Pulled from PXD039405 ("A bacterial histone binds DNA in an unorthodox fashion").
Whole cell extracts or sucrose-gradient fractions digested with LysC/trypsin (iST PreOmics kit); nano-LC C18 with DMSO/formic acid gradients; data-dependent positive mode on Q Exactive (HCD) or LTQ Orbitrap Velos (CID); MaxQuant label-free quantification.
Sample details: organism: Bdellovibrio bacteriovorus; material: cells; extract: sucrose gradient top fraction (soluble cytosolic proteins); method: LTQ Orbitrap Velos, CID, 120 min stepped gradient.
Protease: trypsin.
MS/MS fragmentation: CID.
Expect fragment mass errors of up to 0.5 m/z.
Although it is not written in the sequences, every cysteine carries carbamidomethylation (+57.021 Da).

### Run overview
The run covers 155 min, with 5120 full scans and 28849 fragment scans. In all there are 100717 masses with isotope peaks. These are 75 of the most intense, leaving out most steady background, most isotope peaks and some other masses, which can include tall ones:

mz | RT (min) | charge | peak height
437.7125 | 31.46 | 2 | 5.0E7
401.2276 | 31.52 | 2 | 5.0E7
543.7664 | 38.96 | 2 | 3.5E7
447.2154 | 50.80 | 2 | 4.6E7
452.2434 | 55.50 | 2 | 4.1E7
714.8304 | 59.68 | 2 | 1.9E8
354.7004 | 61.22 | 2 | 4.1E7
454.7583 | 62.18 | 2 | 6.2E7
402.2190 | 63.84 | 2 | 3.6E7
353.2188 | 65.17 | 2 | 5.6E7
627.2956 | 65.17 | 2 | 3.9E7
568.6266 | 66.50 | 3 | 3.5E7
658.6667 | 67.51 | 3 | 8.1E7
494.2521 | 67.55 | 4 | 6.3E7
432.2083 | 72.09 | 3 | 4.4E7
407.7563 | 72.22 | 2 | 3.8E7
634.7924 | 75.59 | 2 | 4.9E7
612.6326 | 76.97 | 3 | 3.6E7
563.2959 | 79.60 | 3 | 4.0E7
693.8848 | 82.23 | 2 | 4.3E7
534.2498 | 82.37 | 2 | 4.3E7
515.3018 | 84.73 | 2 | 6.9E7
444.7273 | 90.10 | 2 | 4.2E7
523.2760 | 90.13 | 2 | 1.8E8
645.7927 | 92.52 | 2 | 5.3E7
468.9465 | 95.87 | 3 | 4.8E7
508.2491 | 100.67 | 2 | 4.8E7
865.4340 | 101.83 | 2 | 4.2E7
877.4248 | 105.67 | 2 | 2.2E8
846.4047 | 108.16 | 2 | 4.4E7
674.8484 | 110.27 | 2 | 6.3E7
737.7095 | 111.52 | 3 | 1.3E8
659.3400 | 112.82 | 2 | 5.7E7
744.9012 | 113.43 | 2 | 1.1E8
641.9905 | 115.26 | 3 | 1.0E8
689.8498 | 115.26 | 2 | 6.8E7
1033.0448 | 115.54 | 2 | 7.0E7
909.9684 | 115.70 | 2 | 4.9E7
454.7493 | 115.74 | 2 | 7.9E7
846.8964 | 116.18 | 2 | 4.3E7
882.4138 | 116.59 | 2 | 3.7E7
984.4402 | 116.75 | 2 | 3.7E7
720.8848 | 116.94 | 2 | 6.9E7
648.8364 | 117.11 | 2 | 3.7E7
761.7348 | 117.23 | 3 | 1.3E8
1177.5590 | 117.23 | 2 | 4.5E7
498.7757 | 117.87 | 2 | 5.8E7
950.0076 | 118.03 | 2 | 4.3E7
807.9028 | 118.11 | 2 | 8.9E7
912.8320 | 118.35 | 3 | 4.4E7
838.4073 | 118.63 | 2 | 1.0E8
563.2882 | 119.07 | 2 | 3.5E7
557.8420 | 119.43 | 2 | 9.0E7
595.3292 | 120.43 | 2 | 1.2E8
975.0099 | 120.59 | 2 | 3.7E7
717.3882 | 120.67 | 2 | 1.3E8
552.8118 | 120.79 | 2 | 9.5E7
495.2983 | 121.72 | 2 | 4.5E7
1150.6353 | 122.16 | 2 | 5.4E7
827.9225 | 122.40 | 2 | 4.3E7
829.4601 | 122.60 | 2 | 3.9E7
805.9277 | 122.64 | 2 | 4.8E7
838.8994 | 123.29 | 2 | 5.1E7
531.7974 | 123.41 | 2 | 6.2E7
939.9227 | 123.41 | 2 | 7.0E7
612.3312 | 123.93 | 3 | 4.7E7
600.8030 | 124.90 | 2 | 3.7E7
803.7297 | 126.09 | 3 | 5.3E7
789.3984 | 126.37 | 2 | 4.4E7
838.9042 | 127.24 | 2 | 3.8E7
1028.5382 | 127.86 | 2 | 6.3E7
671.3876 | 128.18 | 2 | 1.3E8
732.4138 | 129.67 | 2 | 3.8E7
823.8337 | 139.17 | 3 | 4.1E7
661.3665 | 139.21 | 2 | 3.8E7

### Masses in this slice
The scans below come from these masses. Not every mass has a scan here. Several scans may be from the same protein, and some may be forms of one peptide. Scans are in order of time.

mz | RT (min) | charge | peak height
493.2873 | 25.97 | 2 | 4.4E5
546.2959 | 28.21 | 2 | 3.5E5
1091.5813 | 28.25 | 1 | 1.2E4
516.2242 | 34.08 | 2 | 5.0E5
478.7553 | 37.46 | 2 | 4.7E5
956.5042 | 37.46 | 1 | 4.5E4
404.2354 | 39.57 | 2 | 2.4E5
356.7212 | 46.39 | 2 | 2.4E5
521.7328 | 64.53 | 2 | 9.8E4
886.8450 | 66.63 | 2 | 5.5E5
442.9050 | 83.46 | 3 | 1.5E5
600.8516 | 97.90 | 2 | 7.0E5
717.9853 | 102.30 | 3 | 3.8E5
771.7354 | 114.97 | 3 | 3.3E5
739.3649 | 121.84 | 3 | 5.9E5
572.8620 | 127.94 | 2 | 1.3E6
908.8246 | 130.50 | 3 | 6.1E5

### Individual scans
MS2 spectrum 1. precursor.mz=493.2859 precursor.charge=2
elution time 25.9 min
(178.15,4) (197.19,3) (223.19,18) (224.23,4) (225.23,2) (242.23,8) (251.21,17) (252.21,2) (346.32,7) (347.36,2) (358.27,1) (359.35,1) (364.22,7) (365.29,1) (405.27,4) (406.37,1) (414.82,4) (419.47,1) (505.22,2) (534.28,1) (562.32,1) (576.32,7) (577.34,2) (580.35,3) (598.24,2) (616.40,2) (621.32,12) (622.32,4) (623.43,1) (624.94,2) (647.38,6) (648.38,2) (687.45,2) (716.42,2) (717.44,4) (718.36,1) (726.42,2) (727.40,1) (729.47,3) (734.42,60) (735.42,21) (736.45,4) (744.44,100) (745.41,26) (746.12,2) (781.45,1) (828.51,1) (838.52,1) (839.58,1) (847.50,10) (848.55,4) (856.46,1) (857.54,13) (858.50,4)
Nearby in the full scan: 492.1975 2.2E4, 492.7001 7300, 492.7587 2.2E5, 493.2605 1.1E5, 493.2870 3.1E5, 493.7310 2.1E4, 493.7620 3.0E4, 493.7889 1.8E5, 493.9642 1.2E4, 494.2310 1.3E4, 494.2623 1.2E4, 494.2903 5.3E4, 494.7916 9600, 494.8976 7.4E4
Fragment assignments: y5 at 576.32, y6 +A at 647.38, y7 +P at 744.44, y8 +L at 857.54, b2 +KL at 242.23, y5 isotope at 577.34, y6 isotope at 648.38, y7 isotope at 745.41, y8 isotope at 858.50
First choice: KLPAAEQTK
Confidence: 0.99
Other possibilities: none close
From: PLD phosphodiesterase domain-containing protein (Bd3603, Q6MHE6)

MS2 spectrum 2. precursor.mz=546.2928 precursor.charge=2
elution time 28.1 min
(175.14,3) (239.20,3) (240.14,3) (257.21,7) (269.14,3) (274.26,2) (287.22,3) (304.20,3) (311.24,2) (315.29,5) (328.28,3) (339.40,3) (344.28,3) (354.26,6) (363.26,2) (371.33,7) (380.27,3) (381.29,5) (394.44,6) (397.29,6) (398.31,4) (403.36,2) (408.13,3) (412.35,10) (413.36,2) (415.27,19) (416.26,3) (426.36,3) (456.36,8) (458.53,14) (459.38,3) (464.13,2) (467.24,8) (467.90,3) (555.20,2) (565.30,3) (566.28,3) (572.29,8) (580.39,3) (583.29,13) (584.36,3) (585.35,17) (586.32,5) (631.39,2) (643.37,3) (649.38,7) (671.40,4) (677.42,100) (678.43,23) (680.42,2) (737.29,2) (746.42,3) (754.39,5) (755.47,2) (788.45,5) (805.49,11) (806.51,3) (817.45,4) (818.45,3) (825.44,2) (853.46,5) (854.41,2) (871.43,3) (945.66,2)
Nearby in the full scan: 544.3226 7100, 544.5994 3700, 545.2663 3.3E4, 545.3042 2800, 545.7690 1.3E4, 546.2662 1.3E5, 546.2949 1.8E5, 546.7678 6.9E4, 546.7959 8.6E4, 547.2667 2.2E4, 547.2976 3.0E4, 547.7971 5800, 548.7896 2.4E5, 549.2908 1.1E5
Fragment assignments: y3 +PAK at 315.29, y4 +P at 412.35, y6 +AP at 580.39, y7 +P at 677.42, y8 +Q at 805.49, y9^2 +Q at 467.24, b3 +ASQ at 287.22, b4 +Q at 415.27, b6 +PA at 583.29, b7 +P at 680.42, b10 +PPA at 945.66, y8-NH3 at 788.45, b3-H2O at 269.14, b4-H2O at 397.29, b6-H2O at 565.30, y4 isotope at 413.36, b4 isotope at 416.26, b6 isotope at 584.36, y7 isotope at 678.43, y8 isotope at 806.51
First choice: ASQQPAPPPAK
Confidence: 0.90
Other possibilities: none close
From: Uncharacterized protein (Bd2871, Q6MJB0)

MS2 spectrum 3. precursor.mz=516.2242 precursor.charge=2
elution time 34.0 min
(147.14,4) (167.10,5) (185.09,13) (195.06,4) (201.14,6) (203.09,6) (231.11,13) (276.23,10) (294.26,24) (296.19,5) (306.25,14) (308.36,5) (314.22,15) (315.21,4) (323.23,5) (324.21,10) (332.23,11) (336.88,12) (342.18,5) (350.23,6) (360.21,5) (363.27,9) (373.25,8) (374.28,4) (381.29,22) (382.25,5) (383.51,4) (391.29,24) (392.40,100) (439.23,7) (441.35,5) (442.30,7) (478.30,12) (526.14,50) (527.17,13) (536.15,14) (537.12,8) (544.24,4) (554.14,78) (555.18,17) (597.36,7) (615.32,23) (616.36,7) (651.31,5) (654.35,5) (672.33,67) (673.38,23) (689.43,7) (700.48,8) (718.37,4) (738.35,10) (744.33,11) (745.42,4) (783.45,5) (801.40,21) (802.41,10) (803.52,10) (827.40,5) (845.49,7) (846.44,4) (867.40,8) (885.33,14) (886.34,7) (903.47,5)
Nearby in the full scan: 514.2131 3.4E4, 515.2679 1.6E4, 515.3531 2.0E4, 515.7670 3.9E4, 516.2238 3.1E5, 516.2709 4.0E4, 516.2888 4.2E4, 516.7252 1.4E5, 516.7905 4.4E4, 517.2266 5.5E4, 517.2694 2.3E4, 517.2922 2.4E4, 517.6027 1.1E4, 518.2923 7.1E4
Fragment assignments: y1 +K at 147.14, y2 +F at 294.26, y3 +S at 381.29, y4 +P at 478.30, y5 +H at 615.32, y5^2 at 308.36, y6 +G at 672.33, y6^2 at 336.88, y7 +E at 801.40, b2 +DD at 231.11, b3 +E at 360.21, b5 +GH at 554.14, b6 +P at 651.31, b7 +S at 738.35, b8 +F at 885.33, y2-H2O at 276.23, y3-H2O at 363.27, y5-H2O at 597.36, y6-H2O at 654.35, y7-H2O at 783.45, y7-H2O^2 at 392.40, b3-H2O at 342.18, b5-H2O at 536.15, b8-H2O at 867.40, a2 at 203.09, a3 at 332.23, y3 isotope at 382.25, b5 isotope at 555.18, y5 isotope at 616.36, y6 isotope at 673.38, y7 isotope at 802.41, b8 isotope at 886.34
First choice: DDEGHPSFK
Confidence: 0.99
Other possibilities: none close
From: PLD phosphodiesterase domain-containing protein (Bd3603, Q6MHE6)

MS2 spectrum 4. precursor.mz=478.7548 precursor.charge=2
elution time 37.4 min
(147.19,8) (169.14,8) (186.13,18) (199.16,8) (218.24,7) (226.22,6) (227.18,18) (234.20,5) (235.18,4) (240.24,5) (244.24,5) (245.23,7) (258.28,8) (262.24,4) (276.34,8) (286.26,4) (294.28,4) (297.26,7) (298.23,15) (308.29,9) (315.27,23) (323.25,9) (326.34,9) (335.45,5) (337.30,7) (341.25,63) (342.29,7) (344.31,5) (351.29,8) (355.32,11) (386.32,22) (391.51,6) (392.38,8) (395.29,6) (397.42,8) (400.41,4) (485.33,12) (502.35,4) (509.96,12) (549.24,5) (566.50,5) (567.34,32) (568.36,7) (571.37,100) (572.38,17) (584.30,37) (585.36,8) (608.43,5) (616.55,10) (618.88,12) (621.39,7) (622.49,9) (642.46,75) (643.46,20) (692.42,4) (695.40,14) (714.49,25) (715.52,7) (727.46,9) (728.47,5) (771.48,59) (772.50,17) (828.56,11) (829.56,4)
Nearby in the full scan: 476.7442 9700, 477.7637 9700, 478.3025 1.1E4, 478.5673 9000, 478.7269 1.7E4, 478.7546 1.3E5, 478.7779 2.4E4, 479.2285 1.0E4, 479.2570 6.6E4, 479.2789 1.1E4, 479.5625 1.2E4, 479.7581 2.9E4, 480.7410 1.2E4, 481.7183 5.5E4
Fragment assignments: y1 +K at 147.19, y2 +E at 276.34, y5 +VVP at 571.37, y5^2 at 286.26, y6 +A at 642.46, y7 +E at 771.48, b2 +AN at 186.13, b3 +E at 315.27, b5 +AV at 485.33, b6 +V at 584.30, y2-H2O at 258.28, y3-H2O at 355.32, b2-NH3 at 169.14, b3-H2O at 297.26, b3-NH3 at 298.23, b6-NH3 at 567.34, b4 or y7^2 at 386.32, b6-NH3 isotope at 568.36, y5 isotope at 572.38, b6 isotope at 585.36, y6 isotope at 643.46, y7 isotope at 772.50
First choice: ANEAVVPEK
Confidence: 0.99
Other possibilities: none close
From: PLD phosphodiesterase domain-containing protein (Bd3603, Q6MHE6)

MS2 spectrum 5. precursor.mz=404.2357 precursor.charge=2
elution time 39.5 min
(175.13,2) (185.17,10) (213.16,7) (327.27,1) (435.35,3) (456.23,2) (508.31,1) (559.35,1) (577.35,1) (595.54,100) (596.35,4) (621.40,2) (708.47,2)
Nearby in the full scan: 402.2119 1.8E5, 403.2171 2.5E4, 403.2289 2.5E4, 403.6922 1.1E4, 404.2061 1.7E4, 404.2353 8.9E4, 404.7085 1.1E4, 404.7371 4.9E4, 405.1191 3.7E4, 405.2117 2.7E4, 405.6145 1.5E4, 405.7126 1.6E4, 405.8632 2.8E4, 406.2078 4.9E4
Fragment assignments: y5 at 595.54, b2 +VI at 213.16, a2 at 185.17, y5 isotope at 596.35
First choice: VISTLM(ox)K
Confidence: 0.98
Other possibilities: none close
From: Uncharacterized protein (Bd2871, Q6MJB0)

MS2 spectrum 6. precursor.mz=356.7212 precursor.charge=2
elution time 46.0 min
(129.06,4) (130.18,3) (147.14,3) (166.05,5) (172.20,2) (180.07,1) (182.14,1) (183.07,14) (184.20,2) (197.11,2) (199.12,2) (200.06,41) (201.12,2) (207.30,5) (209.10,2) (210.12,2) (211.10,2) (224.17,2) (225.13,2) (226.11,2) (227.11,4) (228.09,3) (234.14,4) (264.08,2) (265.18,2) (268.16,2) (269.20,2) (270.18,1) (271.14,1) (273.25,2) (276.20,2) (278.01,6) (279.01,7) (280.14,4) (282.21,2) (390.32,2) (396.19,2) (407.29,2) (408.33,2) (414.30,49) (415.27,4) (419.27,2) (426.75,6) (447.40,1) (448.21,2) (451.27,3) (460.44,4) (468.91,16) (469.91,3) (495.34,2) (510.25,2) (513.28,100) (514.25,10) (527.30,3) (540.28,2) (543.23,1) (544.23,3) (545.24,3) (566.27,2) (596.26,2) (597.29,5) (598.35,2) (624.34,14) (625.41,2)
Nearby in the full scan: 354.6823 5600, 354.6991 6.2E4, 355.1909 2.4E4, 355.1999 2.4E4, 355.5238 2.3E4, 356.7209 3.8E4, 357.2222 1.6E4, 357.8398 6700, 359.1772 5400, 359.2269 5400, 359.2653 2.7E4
Fragment assignments: y1 +K at 147.14, y4 +PGL at 414.30, y5 +V at 513.28, b2 +AQ at 200.06, y1-H2O at 129.06, y6-NH3 at 624.34, b2-NH3 at 183.07, b3-NH3 at 282.21, y4 isotope at 415.27, y5 isotope at 514.25, y6-NH3 isotope at 625.41
First choice: AQVPGLK
Confidence: 0.90
Other possibilities: none close
From: PLD phosphodiesterase domain-containing protein (Bd3603, Q6MHE6)

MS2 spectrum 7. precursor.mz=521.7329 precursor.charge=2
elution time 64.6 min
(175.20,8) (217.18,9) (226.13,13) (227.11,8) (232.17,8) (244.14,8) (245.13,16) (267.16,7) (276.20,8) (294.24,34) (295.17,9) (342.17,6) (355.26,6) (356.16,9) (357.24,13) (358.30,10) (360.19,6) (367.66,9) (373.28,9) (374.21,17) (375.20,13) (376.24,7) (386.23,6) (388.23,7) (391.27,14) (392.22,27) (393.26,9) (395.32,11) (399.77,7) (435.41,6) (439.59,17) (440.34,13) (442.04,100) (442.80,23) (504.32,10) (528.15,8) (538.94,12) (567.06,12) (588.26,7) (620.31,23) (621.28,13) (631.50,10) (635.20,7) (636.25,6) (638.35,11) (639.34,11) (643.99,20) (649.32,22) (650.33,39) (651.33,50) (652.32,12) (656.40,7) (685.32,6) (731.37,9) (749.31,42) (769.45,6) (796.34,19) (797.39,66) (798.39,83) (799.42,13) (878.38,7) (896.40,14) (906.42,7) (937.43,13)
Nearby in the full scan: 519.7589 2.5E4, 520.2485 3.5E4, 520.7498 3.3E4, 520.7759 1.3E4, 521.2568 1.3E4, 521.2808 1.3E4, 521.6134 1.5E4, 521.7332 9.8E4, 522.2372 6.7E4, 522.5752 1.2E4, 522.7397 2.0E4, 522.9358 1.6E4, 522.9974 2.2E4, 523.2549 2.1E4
Fragment assignments: y2 +FK at 294.24, y4 +PI at 504.32, y5 +M(ox) at 651.33, y6 +M(ox) at 798.39, y6^2 at 399.77, b2 +DE at 245.13, b3 +M(ox) at 392.22, b5 +M(ox)P at 636.25, b6 +I at 749.31, b7 +F at 896.40, y2-H2O at 276.20, b3-H2O at 374.21, b6-H2O at 731.37, b7-H2O at 878.38, a2 at 217.18, b3 isotope at 393.26, y5 isotope at 652.32, y6 isotope at 799.42
First choice: DEM(ox)M(ox)PIFK
Confidence: 0.99
Other possibilities: none close
From: PLD phosphodiesterase domain-containing protein (Bd3603, Q6MHE6)

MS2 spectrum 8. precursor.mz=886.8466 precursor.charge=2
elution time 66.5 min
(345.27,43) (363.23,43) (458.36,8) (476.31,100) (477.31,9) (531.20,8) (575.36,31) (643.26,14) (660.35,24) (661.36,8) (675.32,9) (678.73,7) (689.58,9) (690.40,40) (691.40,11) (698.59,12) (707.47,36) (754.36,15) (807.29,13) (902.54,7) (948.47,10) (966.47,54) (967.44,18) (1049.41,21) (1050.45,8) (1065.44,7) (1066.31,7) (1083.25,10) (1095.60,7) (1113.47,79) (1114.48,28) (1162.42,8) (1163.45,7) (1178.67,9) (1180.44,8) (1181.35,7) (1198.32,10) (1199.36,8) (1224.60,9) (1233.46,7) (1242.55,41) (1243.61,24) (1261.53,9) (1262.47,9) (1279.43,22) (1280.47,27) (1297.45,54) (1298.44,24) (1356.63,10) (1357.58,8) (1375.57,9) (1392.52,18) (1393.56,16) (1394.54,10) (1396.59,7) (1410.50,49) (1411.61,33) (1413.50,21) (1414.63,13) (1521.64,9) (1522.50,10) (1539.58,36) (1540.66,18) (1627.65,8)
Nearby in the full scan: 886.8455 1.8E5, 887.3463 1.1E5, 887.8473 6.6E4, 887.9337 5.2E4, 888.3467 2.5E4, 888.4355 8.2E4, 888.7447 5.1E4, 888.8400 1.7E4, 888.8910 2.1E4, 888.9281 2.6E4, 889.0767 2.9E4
Fragment assignments: y3 +ESK at 363.23, y4 +I at 476.31, y5 +V at 575.36, y6 +D at 690.40, y8 +EM(ox) at 966.47, y9 +M(ox) at 1113.47, y10 +E at 1242.55, y11 +N at 1356.63, y11^2 at 678.73, y12 +G at 1413.50, y12^2 at 707.47, b5 at 531.20, b6 +E at 660.35, b7 +M(ox) at 807.29, b9 +EM(ox) at 1083.25, b10 +D at 1198.32, b11 +V at 1297.45, b12 +I at 1410.50, b13 +E at 1539.58, y4-H2O at 458.36, y8-H2O at 948.47, y9-H2O at 1095.60, y10-H2O at 1224.60, y12-NH3 at 1396.59, b6-NH3 at 643.26, b9-H2O at 1065.44, b10-H2O at 1180.44, b11-H2O at 1279.43, b11-NH3 at 1280.47, b12-H2O at 1392.52, b13-H2O at 1521.64, b13-NH3 at 1522.50, y4 isotope at 477.31, b6 isotope at 661.36, y6 isotope at 691.40, y8 isotope at 967.44, y9 isotope at 1114.48, b10 isotope at 1199.36, y10 isotope at 1243.61, b11 isotope at 1298.44, y11 isotope at 1357.58, b12-H2O isotope at 1393.56, b12 isotope at 1411.61, y12 isotope at 1414.63, b13 isotope at 1540.66
First choice: DDEGNEM(ox)EM(ox)DVIESK
Confidence: 0.99
Other possibilities: none close
From: Uncharacterized protein (Bd2403, Q6MKI7)

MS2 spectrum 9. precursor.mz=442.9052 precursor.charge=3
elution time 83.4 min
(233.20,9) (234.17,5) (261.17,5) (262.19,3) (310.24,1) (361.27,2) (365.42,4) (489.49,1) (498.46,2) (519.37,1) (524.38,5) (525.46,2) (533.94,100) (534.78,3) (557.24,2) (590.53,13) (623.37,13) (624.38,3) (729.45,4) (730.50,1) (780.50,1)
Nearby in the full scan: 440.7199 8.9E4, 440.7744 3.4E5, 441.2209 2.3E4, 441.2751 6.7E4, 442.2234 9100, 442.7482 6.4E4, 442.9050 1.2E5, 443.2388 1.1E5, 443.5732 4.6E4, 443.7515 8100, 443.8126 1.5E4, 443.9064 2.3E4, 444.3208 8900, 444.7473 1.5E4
Fragment assignments: y6 at 729.45, y6^2 at 365.42, y8^2 +EH at 498.46, y9^2 +A at 533.94, y10^2 +L at 590.53, b2 +FL at 261.17, a2 at 233.20, y6 isotope at 730.50
First choice: FLAEHPLACLR
Confidence: 0.99
Other possibilities: none close
From: Uncharacterized protein (Bd2871, Q6MJB0)

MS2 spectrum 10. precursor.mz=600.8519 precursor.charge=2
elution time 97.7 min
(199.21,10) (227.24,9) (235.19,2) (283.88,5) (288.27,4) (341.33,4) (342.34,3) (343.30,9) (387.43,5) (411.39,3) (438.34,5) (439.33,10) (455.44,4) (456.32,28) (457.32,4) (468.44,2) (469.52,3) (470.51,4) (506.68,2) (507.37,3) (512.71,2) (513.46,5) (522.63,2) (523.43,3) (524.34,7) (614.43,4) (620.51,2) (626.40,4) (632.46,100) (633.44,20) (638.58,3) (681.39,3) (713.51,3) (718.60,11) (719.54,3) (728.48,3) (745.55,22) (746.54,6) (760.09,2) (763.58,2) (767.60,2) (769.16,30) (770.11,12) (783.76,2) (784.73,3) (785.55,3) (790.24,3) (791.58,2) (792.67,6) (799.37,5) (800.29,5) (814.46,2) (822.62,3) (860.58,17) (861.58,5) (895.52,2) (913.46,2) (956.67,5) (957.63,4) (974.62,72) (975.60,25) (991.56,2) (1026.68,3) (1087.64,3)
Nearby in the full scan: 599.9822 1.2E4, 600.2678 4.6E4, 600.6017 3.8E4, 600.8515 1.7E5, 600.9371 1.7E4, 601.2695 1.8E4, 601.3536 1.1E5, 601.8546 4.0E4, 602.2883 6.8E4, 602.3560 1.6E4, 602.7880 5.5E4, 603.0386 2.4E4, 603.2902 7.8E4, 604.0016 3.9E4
Fragment assignments: y2 +LR at 288.27, y3 +V at 387.43, y6 +GST at 632.46, y7 +L at 745.55, y8 +D at 860.58, y9 +N at 974.62, y10 +I at 1087.64, b2 +II at 227.24, b3 +N at 341.33, b4 +D at 456.32, b6 +LG at 626.40, b7 +S at 713.51, b8 +T at 814.46, b10 +VL at 1026.68, y6-H2O at 614.43, y7-NH3 at 728.48, y9-H2O at 956.67, b4-H2O at 438.34, b4-NH3 at 439.33, b9-H2O at 895.52, a2 at 199.21, b4 isotope at 457.32, y6 isotope at 633.44, y7 isotope at 746.54, y8 isotope at 861.58, y9 isotope at 975.60
First choice: IINDLGSTVLR
Confidence: 0.99
Other possibilities: none close
From: PLD phosphodiesterase domain-containing protein (Bd3603, Q6MHE6)

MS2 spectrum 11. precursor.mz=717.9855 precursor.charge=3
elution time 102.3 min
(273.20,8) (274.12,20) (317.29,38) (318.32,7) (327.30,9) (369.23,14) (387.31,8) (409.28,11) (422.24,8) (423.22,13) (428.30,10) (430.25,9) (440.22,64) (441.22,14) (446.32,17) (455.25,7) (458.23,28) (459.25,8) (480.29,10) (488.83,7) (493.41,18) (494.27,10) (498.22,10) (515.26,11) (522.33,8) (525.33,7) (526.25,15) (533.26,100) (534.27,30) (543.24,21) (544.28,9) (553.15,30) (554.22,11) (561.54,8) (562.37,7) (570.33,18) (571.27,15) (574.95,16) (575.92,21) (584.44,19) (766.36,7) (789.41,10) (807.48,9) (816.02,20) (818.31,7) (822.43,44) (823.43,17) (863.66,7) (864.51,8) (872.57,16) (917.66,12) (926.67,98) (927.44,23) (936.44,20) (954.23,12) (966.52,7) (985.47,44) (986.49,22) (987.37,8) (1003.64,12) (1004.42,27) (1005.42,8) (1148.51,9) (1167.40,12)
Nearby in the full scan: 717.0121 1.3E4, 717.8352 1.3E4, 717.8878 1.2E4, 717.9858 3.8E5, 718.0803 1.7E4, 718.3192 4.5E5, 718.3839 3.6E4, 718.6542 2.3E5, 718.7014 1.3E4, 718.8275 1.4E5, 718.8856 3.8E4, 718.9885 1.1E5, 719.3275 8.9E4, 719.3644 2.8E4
Fragment assignments: y3 +YVK at 409.28, y4 +L at 522.33, y7 +DNA at 822.43, y8 +Y at 985.47, y8^2 at 493.41, y9 +Y at 1148.51, y9^2 at 574.95, y16^2 at 926.67, b9 at 1004.42, b10 +Y at 1167.40, b10^2 at 584.44, b14^2 at 816.02, b15^2 +L at 872.57, b16^2 +Y at 954.23, b17^2 +V at 1003.64, b7-H2O at 766.36, a2 at 273.20, y7 isotope at 823.43, y8 isotope at 986.49, b9 isotope at 1005.42
First choice: NWSDHSGGYYYDNALYVK
Confidence: 0.90
Other possibilities: none close
From: PLD phosphodiesterase domain-containing protein (Bd3603, Q6MHE6)

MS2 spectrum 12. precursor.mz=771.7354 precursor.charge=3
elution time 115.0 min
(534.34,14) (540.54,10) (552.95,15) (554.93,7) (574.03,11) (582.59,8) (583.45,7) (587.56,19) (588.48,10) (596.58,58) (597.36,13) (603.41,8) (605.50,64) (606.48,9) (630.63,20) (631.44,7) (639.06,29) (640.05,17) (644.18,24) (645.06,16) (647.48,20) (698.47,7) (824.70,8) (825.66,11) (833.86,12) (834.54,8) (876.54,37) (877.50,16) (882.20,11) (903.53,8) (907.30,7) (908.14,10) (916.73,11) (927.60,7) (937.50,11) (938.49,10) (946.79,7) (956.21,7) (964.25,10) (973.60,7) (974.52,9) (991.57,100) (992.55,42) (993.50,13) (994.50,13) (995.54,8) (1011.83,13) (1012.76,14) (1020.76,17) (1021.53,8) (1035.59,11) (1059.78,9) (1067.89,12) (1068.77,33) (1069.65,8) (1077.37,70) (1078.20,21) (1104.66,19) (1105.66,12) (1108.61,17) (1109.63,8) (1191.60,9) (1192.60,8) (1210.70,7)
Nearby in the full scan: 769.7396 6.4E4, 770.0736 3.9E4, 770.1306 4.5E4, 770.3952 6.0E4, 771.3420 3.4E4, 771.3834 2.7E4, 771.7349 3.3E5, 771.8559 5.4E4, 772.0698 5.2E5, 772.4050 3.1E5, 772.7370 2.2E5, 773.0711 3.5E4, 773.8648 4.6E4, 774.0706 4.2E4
Fragment assignments: -
First choice: unknown

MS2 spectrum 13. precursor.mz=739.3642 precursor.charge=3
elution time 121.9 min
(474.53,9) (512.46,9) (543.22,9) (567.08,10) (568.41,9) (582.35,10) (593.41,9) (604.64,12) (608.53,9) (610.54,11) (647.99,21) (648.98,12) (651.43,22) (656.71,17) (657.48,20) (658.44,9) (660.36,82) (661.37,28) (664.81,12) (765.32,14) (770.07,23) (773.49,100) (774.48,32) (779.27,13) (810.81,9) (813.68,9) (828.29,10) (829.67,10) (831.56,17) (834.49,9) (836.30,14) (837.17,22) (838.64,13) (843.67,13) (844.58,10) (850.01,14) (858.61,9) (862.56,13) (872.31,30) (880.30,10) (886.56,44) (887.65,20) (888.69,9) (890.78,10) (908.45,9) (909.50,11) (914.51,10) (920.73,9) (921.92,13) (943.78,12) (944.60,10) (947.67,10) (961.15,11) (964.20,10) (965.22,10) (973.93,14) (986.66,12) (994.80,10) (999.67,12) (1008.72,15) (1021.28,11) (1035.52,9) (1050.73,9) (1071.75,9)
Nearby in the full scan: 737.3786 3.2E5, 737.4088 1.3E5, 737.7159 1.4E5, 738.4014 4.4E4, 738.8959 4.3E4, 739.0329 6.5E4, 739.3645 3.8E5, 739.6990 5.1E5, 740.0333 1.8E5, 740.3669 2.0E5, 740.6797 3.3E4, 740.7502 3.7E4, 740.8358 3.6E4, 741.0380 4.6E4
Fragment assignments: -
First choice: no confident match

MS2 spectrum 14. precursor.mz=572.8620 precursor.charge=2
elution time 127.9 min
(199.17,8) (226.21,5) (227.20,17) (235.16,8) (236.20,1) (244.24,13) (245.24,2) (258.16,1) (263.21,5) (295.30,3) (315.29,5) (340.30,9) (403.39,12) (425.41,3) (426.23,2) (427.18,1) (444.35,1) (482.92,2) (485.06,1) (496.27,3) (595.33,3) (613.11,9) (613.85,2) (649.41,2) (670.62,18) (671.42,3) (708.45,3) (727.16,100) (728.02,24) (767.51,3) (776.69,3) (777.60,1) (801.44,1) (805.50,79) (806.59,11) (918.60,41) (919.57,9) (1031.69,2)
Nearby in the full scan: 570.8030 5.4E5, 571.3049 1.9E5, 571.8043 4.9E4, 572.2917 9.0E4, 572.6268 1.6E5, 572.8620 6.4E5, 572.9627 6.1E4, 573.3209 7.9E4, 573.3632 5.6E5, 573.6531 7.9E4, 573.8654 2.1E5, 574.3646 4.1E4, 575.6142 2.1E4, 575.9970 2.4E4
Fragment assignments: y3 +YWK at 496.27, y4 +V at 595.33, y5 +L at 708.45, y6 +P at 805.50, y6^2 at 403.39, y7 +L at 918.60, y8 +L at 1031.69, b2 +IL at 227.20, b3 +L at 340.30, b6 +PLV at 649.41, y2-H2O at 315.29, a2 at 199.17, y6 isotope at 806.59, y7 isotope at 919.57
First choice: ILLPLVYWK
Confidence: 0.80
Other possibilities: LLLPLVYWK [0.15]
Mass alone cannot separate the I and L versions.
From: PLD phosphodiesterase domain-containing protein (Bd3603, Q6MHE6)

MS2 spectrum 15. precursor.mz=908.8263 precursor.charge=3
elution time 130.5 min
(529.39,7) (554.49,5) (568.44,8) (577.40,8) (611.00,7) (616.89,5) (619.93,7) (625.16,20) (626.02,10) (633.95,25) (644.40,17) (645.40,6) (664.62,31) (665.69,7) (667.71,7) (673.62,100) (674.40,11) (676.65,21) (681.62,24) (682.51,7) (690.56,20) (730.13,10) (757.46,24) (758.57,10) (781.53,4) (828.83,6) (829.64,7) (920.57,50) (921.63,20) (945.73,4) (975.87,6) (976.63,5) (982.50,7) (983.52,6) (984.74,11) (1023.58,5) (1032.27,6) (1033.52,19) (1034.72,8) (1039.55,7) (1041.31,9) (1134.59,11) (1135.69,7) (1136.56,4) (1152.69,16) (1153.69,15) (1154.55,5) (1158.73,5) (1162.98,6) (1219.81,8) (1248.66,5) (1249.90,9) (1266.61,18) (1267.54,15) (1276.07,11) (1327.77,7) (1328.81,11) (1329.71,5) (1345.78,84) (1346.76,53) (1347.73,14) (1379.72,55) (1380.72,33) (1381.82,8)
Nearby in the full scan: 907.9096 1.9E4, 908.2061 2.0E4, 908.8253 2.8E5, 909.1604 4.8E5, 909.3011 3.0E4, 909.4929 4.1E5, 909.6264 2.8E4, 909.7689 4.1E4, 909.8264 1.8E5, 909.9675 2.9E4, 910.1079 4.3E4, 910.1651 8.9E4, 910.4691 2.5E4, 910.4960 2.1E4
Fragment assignments: y4 at 529.39, y5 +D at 644.40, y6 +L at 757.46, y7 +Y at 920.57, y8 +L at 1033.52, y11 +PNT at 1345.78, y11^2 at 673.62, y17^2 at 945.73, y23^2 at 1249.90, b9 at 982.50, b10 +G at 1039.55, b11 +L at 1152.69, b13 +GG at 1266.61, b13^2 at 633.95, b14 +L at 1379.72, b14^2 at 690.56, b19^2 at 984.74, b20^2 +L at 1041.31, b24^2 at 1276.07, y11-H2O at 1327.77, y11-NH3 at 1328.81, y12^2 or b15-H2O^2 at 730.13, y9 or b11-H2O at 1134.59, y5 isotope at 645.40, y7 isotope at 921.63, b9 isotope at 983.52, y8 isotope at 1034.72, b11 isotope at 1153.69, b13 isotope at 1267.54, y11-NH3 isotope at 1329.71, y11 isotope at 1346.76, b14 isotope at 1380.72
First choice: ILADHNGNFGLGGLPNTLYLDQLLR
Confidence: 0.99
Other possibilities: none close
From: PLD phosphodiesterase domain-containing protein (Bd3603, Q6MHE6)

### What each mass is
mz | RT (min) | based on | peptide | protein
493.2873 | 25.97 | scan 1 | KLPAAEQTK | PLD phosphodiesterase domain-containing protein (Q6MHE6)
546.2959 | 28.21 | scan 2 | ASQQPAPPPAK | Uncharacterized protein (Q6MJB0)
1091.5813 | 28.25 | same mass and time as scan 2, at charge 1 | ASQQPAPPPAK | Uncharacterized protein (Q6MJB0)
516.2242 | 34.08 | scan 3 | DDEGHPSFK | PLD phosphodiesterase domain-containing protein (Q6MHE6)
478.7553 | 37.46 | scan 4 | ANEAVVPEK | PLD phosphodiesterase domain-containing protein (Q6MHE6)
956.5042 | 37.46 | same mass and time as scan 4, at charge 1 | ANEAVVPEK | PLD phosphodiesterase domain-containing protein (Q6MHE6)
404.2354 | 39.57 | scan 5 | VISTLM(ox)K | Uncharacterized protein (Q6MJB0)
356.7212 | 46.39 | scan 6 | AQVPGLK | PLD phosphodiesterase domain-containing protein (Q6MHE6)
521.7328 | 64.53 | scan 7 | DEM(ox)M(ox)PIFK | PLD phosphodiesterase domain-containing protein (Q6MHE6)
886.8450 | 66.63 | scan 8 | DDEGNEM(ox)EM(ox)DVIESK | Uncharacterized protein (Q6MKI7)
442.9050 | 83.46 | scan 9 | FLAEHPLACLR | Uncharacterized protein (Q6MJB0)
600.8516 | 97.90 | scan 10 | IINDLGSTVLR | PLD phosphodiesterase domain-containing protein (Q6MHE6)
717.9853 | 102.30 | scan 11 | NWSDHSGGYYYDNALYVK | PLD phosphodiesterase domain-containing protein (Q6MHE6)
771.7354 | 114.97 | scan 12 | not assigned | -
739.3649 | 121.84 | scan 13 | not assigned | -
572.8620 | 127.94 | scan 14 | ILLPLVYWK (I or L uncertain) | PLD phosphodiesterase domain-containing protein (Q6MHE6)
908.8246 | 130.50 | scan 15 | ILADHNGNFGLGGLPNTLYLDQLLR | PLD phosphodiesterase domain-containing protein (Q6MHE6)

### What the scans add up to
- Scans 1, 3, 4, 6, 7, 10, 11, 14 and 15: 9 peptides of PLD phosphodiesterase domain-containing protein (Bd3603, Q6MHE6). These scans cover residues 61-69, 76-93, 223-231, 298-305, 387-404, 521-527, 530-554 and 666-676 of its 684 residues.
- Scans 2, 5 and 9: 3 peptides of Uncharacterized protein (Bd2871, Q6MJB0). These scans cover residues 56-66, 106-112 and 130-140 of its 204 residues.